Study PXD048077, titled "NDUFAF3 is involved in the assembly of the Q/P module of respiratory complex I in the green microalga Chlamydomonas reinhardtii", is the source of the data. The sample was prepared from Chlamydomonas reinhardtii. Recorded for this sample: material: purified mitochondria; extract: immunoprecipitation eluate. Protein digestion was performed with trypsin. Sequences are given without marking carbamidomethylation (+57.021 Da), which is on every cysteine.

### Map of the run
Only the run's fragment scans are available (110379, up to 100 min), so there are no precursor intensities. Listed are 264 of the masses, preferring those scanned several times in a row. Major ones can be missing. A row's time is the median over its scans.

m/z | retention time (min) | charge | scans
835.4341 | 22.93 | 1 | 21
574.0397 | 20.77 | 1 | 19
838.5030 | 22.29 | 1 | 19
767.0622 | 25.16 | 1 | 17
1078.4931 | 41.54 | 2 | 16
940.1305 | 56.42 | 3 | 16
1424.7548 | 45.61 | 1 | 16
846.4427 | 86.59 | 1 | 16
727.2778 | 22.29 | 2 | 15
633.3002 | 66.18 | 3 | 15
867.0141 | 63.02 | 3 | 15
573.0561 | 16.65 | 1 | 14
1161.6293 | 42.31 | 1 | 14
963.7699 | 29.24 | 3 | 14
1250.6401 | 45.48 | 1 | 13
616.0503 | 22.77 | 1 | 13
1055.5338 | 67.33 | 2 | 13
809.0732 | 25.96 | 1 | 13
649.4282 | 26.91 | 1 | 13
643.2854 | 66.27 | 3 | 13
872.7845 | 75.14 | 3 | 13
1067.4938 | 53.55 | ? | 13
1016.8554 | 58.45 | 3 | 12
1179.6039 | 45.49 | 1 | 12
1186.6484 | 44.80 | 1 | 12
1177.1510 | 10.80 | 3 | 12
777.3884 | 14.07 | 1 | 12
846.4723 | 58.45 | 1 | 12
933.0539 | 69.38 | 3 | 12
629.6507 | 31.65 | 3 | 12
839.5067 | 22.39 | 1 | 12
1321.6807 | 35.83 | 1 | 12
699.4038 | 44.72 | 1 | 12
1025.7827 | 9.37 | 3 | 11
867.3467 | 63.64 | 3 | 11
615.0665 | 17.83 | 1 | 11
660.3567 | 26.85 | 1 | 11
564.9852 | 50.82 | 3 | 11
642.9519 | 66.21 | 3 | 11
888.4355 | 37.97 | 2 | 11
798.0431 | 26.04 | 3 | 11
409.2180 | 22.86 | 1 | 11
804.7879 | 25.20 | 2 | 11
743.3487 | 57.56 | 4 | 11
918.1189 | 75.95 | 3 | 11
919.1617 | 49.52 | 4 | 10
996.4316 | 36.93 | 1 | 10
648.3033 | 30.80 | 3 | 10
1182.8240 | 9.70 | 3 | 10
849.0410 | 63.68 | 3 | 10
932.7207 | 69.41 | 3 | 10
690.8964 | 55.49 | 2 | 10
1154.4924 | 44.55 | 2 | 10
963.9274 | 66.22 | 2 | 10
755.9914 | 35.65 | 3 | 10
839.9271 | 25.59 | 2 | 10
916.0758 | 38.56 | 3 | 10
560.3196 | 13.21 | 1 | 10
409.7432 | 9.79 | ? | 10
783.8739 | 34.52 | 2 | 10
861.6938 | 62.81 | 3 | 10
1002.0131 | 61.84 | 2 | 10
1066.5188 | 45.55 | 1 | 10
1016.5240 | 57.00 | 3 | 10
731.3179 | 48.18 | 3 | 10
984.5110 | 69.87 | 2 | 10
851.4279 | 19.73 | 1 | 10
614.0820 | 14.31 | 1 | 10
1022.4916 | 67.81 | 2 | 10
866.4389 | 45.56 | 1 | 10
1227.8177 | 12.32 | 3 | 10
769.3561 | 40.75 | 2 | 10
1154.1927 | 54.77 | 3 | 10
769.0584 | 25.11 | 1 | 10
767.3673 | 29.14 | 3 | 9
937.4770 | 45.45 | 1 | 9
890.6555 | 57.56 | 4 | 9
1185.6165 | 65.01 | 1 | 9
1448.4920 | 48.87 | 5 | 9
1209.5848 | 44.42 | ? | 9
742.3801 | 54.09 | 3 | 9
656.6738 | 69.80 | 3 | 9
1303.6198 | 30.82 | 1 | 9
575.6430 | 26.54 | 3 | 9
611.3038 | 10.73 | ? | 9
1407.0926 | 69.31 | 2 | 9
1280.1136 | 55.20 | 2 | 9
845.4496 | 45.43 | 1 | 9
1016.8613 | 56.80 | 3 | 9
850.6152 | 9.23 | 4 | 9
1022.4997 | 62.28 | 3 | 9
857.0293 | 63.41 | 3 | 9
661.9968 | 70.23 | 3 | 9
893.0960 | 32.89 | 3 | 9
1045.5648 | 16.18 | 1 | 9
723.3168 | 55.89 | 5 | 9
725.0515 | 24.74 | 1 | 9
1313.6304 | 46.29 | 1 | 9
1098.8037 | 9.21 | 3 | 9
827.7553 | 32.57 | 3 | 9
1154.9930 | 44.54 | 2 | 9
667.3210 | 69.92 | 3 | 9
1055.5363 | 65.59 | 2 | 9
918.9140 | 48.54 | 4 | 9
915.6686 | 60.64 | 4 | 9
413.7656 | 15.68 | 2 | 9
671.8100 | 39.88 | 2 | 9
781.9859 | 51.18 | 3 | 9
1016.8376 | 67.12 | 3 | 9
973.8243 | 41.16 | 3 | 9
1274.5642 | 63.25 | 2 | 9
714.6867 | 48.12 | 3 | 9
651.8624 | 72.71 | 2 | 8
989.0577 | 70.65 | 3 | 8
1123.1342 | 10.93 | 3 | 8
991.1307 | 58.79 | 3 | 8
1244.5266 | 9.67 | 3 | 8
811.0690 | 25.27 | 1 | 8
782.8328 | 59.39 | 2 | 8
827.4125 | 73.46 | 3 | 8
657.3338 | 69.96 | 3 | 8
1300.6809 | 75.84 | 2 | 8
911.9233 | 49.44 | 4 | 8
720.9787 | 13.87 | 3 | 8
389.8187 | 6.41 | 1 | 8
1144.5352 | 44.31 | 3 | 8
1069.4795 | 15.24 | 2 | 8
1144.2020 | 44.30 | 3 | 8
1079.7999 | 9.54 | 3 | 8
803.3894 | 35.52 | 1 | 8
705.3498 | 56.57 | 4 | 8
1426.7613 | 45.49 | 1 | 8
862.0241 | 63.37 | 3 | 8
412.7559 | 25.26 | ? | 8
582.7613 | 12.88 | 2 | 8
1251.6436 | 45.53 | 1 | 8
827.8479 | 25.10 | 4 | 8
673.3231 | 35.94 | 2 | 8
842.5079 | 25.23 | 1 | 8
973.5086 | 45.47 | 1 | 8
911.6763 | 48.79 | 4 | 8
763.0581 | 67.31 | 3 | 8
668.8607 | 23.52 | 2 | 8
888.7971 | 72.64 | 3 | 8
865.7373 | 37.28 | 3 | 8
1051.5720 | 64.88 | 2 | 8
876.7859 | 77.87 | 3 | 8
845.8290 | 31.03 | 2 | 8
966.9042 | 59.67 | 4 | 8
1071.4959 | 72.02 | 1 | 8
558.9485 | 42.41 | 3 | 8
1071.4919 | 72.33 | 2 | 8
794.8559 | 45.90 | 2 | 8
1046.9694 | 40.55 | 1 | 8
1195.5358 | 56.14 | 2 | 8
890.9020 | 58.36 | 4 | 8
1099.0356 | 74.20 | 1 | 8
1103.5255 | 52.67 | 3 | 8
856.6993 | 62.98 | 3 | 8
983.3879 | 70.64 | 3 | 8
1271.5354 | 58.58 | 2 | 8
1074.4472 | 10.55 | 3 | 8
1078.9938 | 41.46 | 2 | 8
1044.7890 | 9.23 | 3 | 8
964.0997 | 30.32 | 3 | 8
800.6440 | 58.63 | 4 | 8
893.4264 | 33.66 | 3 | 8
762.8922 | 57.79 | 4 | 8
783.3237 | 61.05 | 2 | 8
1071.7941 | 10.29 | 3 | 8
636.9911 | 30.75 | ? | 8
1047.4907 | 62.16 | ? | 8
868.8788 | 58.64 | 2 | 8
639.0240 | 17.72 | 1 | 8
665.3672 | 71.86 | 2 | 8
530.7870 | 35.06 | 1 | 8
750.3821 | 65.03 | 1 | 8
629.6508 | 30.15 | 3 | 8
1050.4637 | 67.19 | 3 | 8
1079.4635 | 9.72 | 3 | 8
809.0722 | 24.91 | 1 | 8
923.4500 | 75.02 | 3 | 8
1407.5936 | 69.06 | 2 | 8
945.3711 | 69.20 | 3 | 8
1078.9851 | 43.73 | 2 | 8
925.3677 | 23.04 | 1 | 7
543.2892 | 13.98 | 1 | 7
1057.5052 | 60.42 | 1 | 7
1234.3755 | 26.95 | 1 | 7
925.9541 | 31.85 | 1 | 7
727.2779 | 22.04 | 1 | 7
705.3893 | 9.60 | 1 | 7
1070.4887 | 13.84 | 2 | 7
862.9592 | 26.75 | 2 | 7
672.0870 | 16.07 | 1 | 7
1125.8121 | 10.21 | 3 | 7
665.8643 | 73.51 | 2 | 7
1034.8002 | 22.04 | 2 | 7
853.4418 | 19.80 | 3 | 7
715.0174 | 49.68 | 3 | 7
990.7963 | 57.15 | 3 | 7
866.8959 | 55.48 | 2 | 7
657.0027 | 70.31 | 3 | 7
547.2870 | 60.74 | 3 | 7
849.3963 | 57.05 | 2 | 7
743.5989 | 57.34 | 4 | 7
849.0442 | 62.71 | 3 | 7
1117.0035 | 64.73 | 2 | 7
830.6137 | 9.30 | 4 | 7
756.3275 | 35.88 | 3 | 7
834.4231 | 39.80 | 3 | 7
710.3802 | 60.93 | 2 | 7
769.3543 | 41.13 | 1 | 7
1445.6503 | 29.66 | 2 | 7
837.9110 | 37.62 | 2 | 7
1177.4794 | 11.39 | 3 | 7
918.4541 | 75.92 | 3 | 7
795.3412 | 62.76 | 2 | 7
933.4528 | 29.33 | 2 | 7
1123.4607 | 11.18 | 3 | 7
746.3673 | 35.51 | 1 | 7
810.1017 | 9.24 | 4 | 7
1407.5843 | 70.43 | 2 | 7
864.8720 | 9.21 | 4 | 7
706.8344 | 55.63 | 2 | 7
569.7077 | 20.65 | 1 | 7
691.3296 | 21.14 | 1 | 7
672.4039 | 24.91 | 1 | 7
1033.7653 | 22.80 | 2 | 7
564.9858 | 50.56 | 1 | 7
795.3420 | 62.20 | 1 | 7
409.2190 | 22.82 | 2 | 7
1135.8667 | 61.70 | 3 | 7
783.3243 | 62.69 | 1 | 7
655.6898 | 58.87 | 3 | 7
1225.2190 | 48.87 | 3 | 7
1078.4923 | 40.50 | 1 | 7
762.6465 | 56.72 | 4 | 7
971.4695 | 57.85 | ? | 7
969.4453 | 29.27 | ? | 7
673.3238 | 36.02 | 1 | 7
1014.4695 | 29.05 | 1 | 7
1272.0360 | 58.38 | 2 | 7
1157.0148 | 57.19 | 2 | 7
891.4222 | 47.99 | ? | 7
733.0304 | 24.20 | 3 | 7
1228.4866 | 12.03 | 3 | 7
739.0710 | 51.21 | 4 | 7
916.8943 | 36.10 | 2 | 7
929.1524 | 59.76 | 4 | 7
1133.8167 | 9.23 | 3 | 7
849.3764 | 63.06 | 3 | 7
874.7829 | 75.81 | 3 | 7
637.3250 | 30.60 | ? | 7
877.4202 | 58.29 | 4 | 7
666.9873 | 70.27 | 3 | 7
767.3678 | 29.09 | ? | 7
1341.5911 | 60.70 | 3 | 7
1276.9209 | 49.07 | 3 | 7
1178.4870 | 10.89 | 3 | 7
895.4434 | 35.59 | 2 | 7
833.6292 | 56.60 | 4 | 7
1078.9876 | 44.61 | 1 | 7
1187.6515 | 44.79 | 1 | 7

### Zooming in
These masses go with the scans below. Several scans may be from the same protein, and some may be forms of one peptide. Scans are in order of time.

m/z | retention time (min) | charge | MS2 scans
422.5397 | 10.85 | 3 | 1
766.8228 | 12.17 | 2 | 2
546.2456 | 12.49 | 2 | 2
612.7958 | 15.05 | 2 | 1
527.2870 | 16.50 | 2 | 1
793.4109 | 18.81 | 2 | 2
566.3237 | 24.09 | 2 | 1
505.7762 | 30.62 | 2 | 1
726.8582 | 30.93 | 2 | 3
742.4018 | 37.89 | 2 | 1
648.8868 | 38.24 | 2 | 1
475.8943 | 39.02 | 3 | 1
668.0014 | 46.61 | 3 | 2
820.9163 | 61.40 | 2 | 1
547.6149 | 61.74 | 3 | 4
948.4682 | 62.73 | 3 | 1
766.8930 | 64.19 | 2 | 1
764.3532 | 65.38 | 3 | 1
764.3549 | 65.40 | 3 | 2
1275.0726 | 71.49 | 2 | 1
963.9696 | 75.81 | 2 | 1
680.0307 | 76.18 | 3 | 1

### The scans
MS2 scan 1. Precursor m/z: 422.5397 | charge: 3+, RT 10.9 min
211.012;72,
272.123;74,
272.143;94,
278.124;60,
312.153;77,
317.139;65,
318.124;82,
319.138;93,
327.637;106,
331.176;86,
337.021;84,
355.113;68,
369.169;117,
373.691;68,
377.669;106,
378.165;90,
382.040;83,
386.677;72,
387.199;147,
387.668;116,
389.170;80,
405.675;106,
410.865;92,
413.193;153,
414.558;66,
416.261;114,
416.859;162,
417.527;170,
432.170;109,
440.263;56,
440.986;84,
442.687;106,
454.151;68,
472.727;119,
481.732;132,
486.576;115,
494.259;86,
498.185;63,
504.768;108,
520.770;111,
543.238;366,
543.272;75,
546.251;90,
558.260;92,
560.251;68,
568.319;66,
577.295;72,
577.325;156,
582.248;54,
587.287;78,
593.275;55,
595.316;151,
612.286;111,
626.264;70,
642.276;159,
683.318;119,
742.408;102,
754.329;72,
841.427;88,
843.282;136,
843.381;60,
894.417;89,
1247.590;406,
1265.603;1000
Assigned peaks: [(494.259, "y4"), (595.316, "y5 +T"), (317.139, "b2 +CR"), (432.170, "b3 +D"), (560.251, "b4 +K"), (386.677, "b6++ +Q(-nh3)T"), (843.381, "b7 +A"), (577.295, "y5-H2O"), (543.238, "b4-NH3"), (272.123, "b4-NH3++"), (327.637, "b5-NH3++"), (754.329, "b6-H2O"), (377.669, "b6-H2O++"), (378.165, "b6-NH3++"), (413.193, "b7-H2O++"), (416.859, "precursor-NH3+++"), (1265.603, "precursor")]
Candidate: CRDKQ(-nh3)TAFEK
How sure: less likely

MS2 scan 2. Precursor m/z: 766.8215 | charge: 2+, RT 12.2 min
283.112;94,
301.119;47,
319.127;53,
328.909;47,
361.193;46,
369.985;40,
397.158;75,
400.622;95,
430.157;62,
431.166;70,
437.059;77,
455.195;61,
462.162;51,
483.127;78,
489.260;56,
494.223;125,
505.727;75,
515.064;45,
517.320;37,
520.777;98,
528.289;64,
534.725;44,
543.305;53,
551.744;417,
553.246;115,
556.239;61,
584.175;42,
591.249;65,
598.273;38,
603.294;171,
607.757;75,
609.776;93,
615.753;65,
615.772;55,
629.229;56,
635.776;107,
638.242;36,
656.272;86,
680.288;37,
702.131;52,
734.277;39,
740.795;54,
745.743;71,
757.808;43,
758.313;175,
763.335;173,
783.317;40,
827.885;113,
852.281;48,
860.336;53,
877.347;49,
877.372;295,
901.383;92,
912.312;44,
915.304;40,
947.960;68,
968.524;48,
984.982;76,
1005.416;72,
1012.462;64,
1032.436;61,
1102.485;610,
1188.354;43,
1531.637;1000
Assigned peaks: [(361.193, "y2 +WR"), (489.260, "y3 +Q"), (603.294, "y5 +GG"), (763.335, "y6 +C"), (877.372, "y7 +N"), (1005.416, "y8 +Q"), (1102.485, "y9 +P"), (551.744, "y9++"), (301.119, "b3 +ENG"), (430.157, "b4 +Q(deam)"), (860.336, "y7-NH3"), (607.757, "y10-NH3++"), (638.242, "b6-NH3"), (912.312, "b8-NH3"), (757.808, "precursor-NH3++"), (1531.637, "precursor"), (758.313, "precursor-NH3++ isotope")]
Candidate: ENGQ(deam)PQNCGGQWR at M+1
How sure: highly likely

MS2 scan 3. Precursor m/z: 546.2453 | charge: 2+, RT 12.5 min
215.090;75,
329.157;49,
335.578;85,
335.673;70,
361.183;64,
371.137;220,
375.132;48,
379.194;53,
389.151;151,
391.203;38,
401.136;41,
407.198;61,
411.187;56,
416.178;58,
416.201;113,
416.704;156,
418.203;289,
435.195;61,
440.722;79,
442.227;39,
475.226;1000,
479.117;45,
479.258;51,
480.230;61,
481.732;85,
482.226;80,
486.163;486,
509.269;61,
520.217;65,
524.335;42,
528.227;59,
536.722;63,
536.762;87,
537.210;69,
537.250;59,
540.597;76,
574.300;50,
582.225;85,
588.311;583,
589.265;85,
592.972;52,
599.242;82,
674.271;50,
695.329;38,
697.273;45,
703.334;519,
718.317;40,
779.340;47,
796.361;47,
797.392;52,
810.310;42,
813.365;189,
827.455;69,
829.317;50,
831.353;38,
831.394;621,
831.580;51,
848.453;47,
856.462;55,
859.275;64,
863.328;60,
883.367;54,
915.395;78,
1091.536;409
Assigned peaks: [(361.183, "y3 +GER"), (418.203, "y4 +G"), (475.226, "y5 +G"), (588.311, "y6 +L"), (703.334, "y7 +D"), (831.394, "y8 +Q"), (416.201, "y8++"), (389.151, "b3 +EMQ"), (674.271, "b6 +DLG"), (407.198, "y8-H2O++"), (371.137, "b3-H2O"), (486.163, "b4-H2O"), (599.242, "b5-H2O"), (375.132, "internal MQD")]
Candidate: EMQDLGGGER
How sure: almost certain

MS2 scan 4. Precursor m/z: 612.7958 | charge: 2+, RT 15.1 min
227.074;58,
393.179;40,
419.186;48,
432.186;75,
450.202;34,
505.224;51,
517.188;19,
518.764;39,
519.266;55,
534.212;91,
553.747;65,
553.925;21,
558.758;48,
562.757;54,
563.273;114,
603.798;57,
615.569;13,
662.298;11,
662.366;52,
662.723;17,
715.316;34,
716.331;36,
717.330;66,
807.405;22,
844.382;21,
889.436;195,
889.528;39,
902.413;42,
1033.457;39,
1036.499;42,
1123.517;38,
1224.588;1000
Assigned peaks: [(419.186, "y3 +EDR"), (534.212, "y4 +D"), (662.298, "y5 +K"), (889.436, "y8 +GGL"), (1036.499, "y9 +F"), (518.764, "y9++"), (1123.517, "y10 +S"), (393.179, "b4"), (450.202, "b5 +G"), (563.273, "b6 +L"), (517.188, "y4-NH3"), (553.747, "y10-NH3++"), (432.186, "b5-H2O"), (1033.457, "b10-NH3"), (603.798, "precursor-H2O++")]
Candidate: TSFGGLKDEDR
How sure: almost certain

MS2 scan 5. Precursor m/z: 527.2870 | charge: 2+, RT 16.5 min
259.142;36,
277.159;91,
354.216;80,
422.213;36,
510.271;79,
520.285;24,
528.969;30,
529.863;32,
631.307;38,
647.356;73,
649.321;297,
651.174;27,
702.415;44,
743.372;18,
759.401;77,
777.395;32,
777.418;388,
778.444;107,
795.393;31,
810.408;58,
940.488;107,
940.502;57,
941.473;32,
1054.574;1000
Assigned peaks: [(520.285, "y4"), (649.321, "y5 +E"), (777.418, "y6 +K"), (940.488, "y7 +Y"), (277.159, "b2 +LY"), (631.307, "y5-H2O"), (759.401, "y6-H2O"), (259.142, "b2-H2O")]
Candidate: LYKEIMEK
How sure: almost certain

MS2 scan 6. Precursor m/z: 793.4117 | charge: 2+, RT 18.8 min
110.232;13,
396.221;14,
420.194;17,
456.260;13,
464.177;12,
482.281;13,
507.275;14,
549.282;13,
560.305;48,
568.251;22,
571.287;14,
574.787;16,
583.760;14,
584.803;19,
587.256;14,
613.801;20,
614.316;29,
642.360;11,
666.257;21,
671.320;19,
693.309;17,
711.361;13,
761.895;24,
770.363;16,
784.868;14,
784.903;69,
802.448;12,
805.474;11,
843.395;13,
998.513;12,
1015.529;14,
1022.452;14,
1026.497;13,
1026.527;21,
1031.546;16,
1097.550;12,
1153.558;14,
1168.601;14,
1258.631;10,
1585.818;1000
Assigned peaks: [(560.305, "y5"), (1015.529, "y10"), (1258.631, "y13 +AGD"), (456.260, "b5"), (571.287, "b6 +D"), (1026.527, "b11"), (1097.550, "b12 +A"), (549.282, "b12++"), (613.801, "b13++ +E"), (998.513, "y10-NH3"), (711.361, "b15-H2O++"), (784.903, "precursor-NH3++"), (1585.818, "precursor")]
Candidate: KAQAGDVDGAIAENVK
How sure: highly likely

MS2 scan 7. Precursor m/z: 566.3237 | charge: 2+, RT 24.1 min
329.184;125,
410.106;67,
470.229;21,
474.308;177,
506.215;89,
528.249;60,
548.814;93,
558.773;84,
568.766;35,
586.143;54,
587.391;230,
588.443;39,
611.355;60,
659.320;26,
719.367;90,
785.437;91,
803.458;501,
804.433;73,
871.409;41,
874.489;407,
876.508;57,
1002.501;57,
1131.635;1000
Assigned peaks: [(474.308, "y4"), (587.391, "y5 +L"), (803.458, "y7 +SE"), (874.489, "y8 +A"), (329.184, "b3 +EKA")]
Candidate: EKASELVSLR
How sure: highly likely

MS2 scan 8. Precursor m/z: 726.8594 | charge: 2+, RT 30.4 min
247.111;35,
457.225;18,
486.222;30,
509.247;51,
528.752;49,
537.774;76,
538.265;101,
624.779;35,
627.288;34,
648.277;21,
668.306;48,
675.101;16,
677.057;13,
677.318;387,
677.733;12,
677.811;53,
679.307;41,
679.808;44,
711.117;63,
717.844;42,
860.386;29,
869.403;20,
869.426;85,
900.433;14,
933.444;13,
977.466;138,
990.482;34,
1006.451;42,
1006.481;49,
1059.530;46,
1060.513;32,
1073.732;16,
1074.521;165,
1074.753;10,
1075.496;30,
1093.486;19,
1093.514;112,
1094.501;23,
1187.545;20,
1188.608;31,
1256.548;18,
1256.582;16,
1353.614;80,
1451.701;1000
Assigned peaks: [(627.288, "y5"), (869.426, "y7 +EL"), (1006.481, "y8 +H"), (1093.514, "y9 +S"), (1256.582, "y10 +Y"), (1353.614, "y11 +P"), (677.318, "y11++"), (1060.513, "b9"), (1075.496, "y9-H2O"), (668.306, "y11-H2O++"), (717.844, "precursor-H2O++")]
Candidate: VPYSHELYAMSR
How sure: highly likely

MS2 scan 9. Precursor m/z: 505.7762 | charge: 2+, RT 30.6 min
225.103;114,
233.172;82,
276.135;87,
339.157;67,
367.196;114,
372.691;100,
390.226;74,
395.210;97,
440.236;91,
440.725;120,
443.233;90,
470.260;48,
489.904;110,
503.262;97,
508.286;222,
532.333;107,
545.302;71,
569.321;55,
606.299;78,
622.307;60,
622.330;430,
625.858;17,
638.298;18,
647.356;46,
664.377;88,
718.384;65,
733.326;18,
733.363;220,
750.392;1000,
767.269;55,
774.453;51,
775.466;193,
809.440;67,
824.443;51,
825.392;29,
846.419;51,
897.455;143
Assigned peaks: [(395.210, "y3 +YGR"), (508.286, "y4 +I"), (622.330, "y5 +N"), (750.392, "y6 +Q"), (897.455, "y7 +F"), (503.262, "b4"), (733.363, "y6-NH3"), (440.725, "y7-NH3++"), (276.135, "internal FQ")]
Candidate: IFQNIYGR
How sure: almost certain

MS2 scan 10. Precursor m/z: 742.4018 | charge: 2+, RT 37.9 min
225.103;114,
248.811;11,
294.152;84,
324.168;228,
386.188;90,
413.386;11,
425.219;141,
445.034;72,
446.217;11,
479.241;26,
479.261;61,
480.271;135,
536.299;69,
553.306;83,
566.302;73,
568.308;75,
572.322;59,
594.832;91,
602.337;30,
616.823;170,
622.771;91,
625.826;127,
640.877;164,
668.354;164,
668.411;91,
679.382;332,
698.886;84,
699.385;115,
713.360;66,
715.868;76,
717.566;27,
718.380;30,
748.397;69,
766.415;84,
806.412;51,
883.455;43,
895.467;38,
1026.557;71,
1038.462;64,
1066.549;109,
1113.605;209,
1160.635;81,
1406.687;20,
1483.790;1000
Assigned peaks: [(718.380, "y6"), (1160.635, "y10"), (698.886, "y12++ +HV"), (324.168, "b3 +SHV"), (566.302, "b5 +EL"), (679.382, "b6 +L"), (766.415, "b7 +S"), (625.826, "b11++"), (553.306, "y5-H2O"), (748.397, "b7-H2O"), (895.467, "b8-H2O"), (616.823, "b11-H2O++"), (1483.790, "precursor"), (425.219, "internal HTVS"), (479.261, "internal HVEL"), (699.385, "y12++ isotope")]
Candidate: SHVELLSFHTVSK
How sure: almost certain

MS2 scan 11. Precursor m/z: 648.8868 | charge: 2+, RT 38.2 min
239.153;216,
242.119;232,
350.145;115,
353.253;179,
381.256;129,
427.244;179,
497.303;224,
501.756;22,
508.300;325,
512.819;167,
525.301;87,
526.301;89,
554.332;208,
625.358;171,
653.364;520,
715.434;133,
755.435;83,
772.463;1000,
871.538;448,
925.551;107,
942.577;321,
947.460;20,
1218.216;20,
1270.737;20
Assigned peaks: [(715.434, "y6"), (772.463, "y7 +G"), (871.538, "y8 +V"), (942.577, "y9 +A"), (525.301, "b6"), (653.364, "b8 +GA"), (755.435, "y7-NH3"), (925.551, "y9-NH3")]
Candidate: GSPLAVGAEIVRK
How sure: highly likely

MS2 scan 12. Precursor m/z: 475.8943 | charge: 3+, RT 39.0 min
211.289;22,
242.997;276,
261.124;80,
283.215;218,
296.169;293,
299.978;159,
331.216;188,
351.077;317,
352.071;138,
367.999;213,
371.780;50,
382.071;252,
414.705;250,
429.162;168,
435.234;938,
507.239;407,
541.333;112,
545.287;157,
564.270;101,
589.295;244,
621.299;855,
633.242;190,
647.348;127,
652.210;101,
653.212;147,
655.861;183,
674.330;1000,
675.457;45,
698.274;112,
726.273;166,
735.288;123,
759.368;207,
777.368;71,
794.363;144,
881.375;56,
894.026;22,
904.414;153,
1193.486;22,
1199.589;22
Assigned peaks: [(435.234, "y3 +PYR"), (564.270, "y4 +E"), (621.299, "y5 +G"), (881.375, "y7 +EM"), (545.287, "b4"), (674.330, "b5 +E"), (331.216, "a3")]
Candidate: KVMWEMGEPYR
How sure: almost certain

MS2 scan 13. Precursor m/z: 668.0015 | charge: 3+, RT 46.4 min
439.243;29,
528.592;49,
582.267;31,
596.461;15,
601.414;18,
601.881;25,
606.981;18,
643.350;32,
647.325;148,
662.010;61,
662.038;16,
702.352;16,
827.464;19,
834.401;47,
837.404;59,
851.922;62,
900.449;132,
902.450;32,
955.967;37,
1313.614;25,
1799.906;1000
Assigned peaks: none
Candidate: unassigned

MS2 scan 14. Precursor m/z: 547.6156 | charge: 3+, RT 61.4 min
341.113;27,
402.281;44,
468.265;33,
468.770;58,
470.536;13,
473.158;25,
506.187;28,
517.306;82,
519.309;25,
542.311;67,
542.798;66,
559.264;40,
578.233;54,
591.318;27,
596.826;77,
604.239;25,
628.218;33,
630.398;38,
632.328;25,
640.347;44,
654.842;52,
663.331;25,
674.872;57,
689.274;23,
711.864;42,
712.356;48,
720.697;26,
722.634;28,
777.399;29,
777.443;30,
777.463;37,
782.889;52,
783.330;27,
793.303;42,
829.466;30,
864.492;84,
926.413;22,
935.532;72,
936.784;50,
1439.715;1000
Assigned peaks: [(402.281, "y3 +KVR"), (517.306, "y4 +D"), (630.398, "y5 +I"), (777.463, "y6 +F"), (864.492, "y7 +S"), (935.532, "y8 +A"), (468.265, "y8++"), (777.399, "y13++"), (596.826, "y10-H2O++"), (654.842, "y11-NH3++"), (711.864, "y12-H2O++"), (712.356, "y12-NH3++"), (689.274, "b6-NH3"), (506.187, "internal N(deam)N(deam)QF")]
Candidate: SLN(deam)N(deam)QFASFIDKVR
How sure: more likely than not
Could also be: SLN(deam)NQ(deam)FASFIDKVR (less likely); SLNN(deam)Q(deam)FASFIDKVR (less likely)
Localization is not certain.

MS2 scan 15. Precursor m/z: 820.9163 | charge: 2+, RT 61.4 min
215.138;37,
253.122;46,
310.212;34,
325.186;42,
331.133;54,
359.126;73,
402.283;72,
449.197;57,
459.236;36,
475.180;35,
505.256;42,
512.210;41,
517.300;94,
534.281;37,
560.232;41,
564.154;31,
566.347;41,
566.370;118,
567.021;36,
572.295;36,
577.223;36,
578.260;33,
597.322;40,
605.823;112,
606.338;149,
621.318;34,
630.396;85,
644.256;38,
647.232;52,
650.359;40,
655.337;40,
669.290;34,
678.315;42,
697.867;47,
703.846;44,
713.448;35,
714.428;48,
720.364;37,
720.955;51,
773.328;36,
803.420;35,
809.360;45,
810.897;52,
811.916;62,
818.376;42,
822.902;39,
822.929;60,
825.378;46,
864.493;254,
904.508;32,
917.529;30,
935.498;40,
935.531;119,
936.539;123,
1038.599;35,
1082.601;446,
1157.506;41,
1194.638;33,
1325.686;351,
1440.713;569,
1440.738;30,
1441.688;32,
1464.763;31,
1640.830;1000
Assigned peaks: [(402.283, "y3 +KVR"), (630.396, "y5 +ID"), (864.493, "y7 +SF"), (935.531, "y8 +A"), (1082.601, "y9 +F"), (1325.686, "y11 +N(deam)Q"), (1440.713, "y12 +N(deam)"), (917.529, "y8-H2O"), (597.322, "y10-NH3++"), (811.916, "precursor-H2O++"), (1640.830, "precursor"), (936.539, "y8 isotope")]
Candidate: SLN(deam)N(deam)QFASFIDKVR
How sure: highly likely
Could also be: SLN(deam)NQ(deam)FASFIDKVR (less likely)
Localization is not certain.

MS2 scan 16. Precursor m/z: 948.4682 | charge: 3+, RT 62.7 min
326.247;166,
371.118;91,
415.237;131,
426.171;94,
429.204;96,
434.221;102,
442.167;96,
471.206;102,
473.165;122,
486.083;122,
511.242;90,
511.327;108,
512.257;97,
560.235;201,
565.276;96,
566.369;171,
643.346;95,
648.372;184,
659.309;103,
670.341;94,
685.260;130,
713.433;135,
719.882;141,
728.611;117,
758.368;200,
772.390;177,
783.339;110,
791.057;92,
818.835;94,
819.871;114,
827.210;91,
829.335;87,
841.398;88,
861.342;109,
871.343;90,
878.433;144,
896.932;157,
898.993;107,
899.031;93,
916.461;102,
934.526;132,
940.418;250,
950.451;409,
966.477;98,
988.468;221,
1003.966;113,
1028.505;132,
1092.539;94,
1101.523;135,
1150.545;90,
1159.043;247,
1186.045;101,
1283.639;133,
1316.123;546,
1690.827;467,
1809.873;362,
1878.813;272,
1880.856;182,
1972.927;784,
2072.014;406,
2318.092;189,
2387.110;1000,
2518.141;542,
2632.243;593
Assigned peaks: [(648.372, "y6"), (670.341, "y11++"), (719.882, "y12++ +V"), (841.398, "y14++ +EN"), (1809.873, "y15 +Q"), (1972.927, "y16 +Y"), (2072.014, "y17 +V"), (2387.110, "y20 +ADE"), (2518.141, "y21 +M"), (1316.123, "y22++ +L"), (326.247, "b3 +IVL"), (643.346, "b6 +MAD"), (772.390, "b7 +E"), (896.932, "y15-NH3++"), (415.237, "internal VLMA")]
Candidate: IVLMADEVYQENVYQDERPFVSAK
How sure: highly likely

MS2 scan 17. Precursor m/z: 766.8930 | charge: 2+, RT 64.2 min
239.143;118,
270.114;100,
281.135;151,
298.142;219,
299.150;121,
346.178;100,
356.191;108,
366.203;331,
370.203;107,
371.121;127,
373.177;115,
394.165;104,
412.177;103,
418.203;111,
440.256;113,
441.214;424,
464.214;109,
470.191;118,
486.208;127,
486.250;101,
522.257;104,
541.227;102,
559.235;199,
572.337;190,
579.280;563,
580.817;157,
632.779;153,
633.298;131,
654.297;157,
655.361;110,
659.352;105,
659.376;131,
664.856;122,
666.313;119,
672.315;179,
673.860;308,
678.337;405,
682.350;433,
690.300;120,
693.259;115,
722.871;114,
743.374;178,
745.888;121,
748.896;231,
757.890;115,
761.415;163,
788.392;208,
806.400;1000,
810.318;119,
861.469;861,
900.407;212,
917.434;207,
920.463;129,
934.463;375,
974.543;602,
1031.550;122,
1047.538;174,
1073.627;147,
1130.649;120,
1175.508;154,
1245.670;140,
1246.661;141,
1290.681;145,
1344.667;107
Assigned peaks: [(659.376, "y5"), (861.469, "y7 +TT"), (974.543, "y8 +I"), (1073.627, "y9 +V"), (1130.649, "y10 +G"), (1245.670, "y11 +N(deam)"), (673.860, "y12++ +T"), (559.235, "b6"), (672.315, "b7 +I"), (664.856, "y12-H2O++"), (722.871, "y13-NH3++"), (541.227, "b6-H2O"), (654.297, "b7-H2O"), (757.890, "precursor-H2O++")]
Candidate: ADTN(deam)GVITTLLEER
How sure: almost certain

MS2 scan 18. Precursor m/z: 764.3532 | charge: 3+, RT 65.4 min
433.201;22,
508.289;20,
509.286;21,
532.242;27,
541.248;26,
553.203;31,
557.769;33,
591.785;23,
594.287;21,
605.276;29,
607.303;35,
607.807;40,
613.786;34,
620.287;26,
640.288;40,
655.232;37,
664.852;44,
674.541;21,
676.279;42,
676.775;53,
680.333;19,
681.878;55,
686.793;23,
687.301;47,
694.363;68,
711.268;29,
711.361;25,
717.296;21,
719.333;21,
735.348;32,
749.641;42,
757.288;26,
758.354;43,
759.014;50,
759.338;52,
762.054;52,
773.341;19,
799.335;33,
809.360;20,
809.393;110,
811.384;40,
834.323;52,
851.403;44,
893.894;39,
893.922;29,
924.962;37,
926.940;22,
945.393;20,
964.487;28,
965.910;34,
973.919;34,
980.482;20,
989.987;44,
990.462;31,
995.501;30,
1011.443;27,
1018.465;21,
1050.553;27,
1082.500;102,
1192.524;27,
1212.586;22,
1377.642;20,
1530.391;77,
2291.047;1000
Assigned peaks: [(508.289, "y4"), (694.363, "y5 +W"), (809.393, "y6 +D"), (1082.500, "y8 +CL"), (851.403, "y13++"), (541.248, "b9++"), (605.276, "b10++ +Q"), (799.335, "b13++ +CLD"), (973.919, "b15++ +WY"), (532.242, "b9-H2O++"), (1192.524, "b10-NH3"), (676.279, "b11-H2O++"), (676.775, "b11-NH3++"), (758.354, "precursor-H2O+++"), (2291.047, "precursor")]
Candidate: SPEEFKEYAQCLDWYGLR
How sure: highly likely

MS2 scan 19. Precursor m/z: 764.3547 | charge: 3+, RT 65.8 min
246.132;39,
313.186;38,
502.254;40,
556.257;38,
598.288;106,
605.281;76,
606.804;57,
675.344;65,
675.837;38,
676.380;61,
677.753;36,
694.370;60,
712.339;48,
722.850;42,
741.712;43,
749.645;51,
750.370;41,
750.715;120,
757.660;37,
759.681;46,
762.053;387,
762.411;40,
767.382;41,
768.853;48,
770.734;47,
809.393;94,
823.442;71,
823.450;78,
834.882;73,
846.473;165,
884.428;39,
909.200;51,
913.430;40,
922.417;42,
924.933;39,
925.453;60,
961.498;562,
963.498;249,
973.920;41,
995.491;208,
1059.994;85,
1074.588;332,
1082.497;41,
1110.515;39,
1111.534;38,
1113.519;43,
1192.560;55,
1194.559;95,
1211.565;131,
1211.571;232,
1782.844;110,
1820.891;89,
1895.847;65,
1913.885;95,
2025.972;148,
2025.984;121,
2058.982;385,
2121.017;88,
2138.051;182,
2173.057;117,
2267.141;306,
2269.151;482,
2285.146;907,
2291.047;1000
Same precursor as scan 18 and at about the same time. Shared peaks include that scan's b10++, b15++, y5, y6 and y8.
Assigned peaks: [(694.370, "y5"), (809.393, "y6 +D"), (1082.497, "y8 +CL"), (722.850, "y11++ +YAQ"), (924.933, "y14++ +FKE"), (605.281, "b10++"), (973.920, "b15++"), (246.132, "y4-NH3++"), (1192.560, "y9-H2O"), (2291.047, "precursor")]
Candidate: SPEEFKEYAQCLDWYGLR
How sure: highly likely

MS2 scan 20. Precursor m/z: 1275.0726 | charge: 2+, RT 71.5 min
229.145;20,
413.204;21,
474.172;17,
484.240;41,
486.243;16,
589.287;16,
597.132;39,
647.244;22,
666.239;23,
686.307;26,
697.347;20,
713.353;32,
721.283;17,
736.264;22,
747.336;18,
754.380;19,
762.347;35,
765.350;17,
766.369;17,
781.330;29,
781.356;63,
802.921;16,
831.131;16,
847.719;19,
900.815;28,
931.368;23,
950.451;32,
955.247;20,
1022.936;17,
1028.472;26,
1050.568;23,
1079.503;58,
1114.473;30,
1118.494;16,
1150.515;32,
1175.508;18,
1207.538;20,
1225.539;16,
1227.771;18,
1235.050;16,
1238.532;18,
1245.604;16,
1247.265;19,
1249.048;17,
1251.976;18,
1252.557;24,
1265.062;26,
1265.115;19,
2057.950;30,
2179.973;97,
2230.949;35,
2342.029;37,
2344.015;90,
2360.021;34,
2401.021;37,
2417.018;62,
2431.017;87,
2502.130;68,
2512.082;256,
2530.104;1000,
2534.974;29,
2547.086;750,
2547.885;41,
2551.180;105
Assigned peaks: none
Candidate: unassigned

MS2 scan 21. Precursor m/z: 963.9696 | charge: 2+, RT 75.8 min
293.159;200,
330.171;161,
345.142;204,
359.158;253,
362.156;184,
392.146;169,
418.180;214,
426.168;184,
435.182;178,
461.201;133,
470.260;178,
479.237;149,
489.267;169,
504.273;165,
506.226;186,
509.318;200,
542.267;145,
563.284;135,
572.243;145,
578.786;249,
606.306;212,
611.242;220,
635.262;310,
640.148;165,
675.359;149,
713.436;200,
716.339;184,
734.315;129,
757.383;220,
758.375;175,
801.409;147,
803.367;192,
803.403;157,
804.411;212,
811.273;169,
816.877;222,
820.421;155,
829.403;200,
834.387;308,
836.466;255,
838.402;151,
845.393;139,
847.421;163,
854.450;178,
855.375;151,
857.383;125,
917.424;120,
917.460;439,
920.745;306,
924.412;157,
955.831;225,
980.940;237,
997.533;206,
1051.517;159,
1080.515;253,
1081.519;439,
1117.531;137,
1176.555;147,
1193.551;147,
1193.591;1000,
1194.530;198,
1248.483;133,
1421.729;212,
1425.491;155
Assigned peaks: [(803.403, "y6"), (917.460, "y7 +N"), (1080.515, "y8 +Y"), (1193.591, "y9 +L"), (1421.729, "y11 +EV"), (359.158, "b4"), (506.226, "b5 +F"), (635.262, "b6 +E"), (847.421, "b8 +VL"), (1176.555, "y9-NH3"), (716.339, "b7-H2O"), (829.403, "b8-H2O"), (392.146, "internal DFE")]
Candidate: TAADFEVLYNELEAWR
How sure: highly likely

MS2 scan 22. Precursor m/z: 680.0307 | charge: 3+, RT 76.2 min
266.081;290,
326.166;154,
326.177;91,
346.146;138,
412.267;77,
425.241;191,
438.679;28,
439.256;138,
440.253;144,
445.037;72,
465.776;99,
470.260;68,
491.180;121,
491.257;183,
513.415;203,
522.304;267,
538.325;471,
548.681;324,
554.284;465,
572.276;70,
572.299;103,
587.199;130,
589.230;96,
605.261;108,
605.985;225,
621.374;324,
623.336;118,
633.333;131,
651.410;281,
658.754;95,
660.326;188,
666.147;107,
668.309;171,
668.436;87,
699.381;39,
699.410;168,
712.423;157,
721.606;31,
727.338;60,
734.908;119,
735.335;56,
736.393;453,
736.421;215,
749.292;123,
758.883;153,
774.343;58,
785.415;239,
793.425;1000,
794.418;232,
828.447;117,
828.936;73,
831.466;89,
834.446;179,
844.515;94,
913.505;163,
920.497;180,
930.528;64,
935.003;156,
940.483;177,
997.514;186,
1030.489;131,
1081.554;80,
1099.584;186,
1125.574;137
Assigned peaks: [(522.304, "y4"), (621.374, "y5 +V"), (793.425, "y7 +GD"), (940.483, "y8 +F"), (997.514, "y9 +G"), (1125.574, "y10 +Q"), (425.241, "b4"), (538.325, "b5 +I"), (651.410, "b6 +I"), (913.505, "b8 +FD"), (554.284, "y10-H2O++"), (1081.554, "b10-NH3"), (439.256, "internal PVEI"), (699.410, "internal PVEIIF")]
Candidate: VPVEIIFDQGFGDVFVTR
How sure: almost certain

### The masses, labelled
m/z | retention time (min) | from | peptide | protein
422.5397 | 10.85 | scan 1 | CRDKQ(-nh3)TAFEK (only a guess) | Putative NADH:ubiquinone oxidoreductase 12.5 kDa subunit (Q6V504), if the peptide is right
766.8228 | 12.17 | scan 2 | ENGQ(deam)PQNCGGQWR at M+1 | -
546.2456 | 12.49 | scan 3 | EMQDLGGGER | -
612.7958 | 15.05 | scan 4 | TSFGGLKDEDR | NADH dehydrogenase [ubiquinone] flavoprotein 1, mitochondrial (A8ICJ1)
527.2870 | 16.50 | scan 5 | LYKEIMEK | Putative NADH:ubiquinone oxidoreductase 12.5 kDa subunit (Q6V504)
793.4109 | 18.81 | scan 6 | KAQAGDVDGAIAENVK | beta-CA2
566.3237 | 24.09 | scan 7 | EKASELVSLR | Aminotransferase class I/classII large domain-containing protein (A8HZZ4)
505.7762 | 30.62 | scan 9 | IFQNIYGR | NADH dehydrogenase [ubiquinone] flavoprotein 1, mitochondrial (A8ICJ1)
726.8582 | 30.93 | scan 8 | VPYSHELYAMSR | Putative NADH:ubiquinone oxidoreductase 12.5 kDa subunit (Q6V504)
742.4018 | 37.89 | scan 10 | SHVELLSFHTVSK | Aminotransferase class I/classII large domain-containing protein (A8HZZ4)
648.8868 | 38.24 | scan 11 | GSPLAVGAEIVRK | Mitochondrial substrate carrier protein (A0A2K3CVN0)
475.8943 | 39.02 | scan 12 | KVMWEMGEPYR | Aminotransferase class I/classII large domain-containing protein (A8HZZ4)
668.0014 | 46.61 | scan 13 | not assigned | -
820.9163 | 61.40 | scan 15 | SLN(deam)N(deam)QFASFIDKVR (site uncertain) | -
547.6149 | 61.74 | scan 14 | SLN(deam)N(deam)QFASFIDKVR (site uncertain) | -
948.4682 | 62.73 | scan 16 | IVLMADEVYQENVYQDERPFVSAK | Aminotransferase class I/classII large domain-containing protein (A8HZZ4)
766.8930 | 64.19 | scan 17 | ADTN(deam)GVITTLLEER | Uncharacterized protein (A8ICB0)
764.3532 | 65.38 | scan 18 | SPEEFKEYAQCLDWYGLR | Putative NADH:ubiquinone oxidoreductase 12.5 kDa subunit (Q6V504)
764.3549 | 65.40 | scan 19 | SPEEFKEYAQCLDWYGLR | Putative NADH:ubiquinone oxidoreductase 12.5 kDa subunit (Q6V504)
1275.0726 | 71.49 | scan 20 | not assigned | -
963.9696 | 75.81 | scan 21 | TAADFEVLYNELEAWR | IQ motif and ubiquitin-like domain-containing protein (A0A2K3D359)
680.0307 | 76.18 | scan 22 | VPVEIIFDQGFGDVFVTR | beta-CA2

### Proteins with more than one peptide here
- Scans 4 and 9: 2 peptides of NADH dehydrogenase [ubiquinone] flavoprotein 1, mitochondrial (CHLRE_10g422600v5, A8ICJ1). These scans cover residues 51-69 of its 484 residues.
- Scans 5, 8, 18 and 19: 3 peptides of Putative NADH:ubiquinone oxidoreductase 12.5 kDa subunit (CHLRE_07g333900v5, Q6V504). These scans cover residues 8-19 and 59-84 of its 106 residues. Scan 1 may belong here too.
- Scans 6 and 22: 2 peptides of Carbonic anhydrase (beta-CA2, Q39590). These scans cover residues 133-150 and 213-228 of its 267 residues.
- Scans 7, 10, 12 and 16: 4 peptides of Aminotransferase class I/classII large domain-containing protein (CHLRE_10g451950v5, A8HZZ4). These scans cover residues 292-339 and 403-412 of its 521 residues.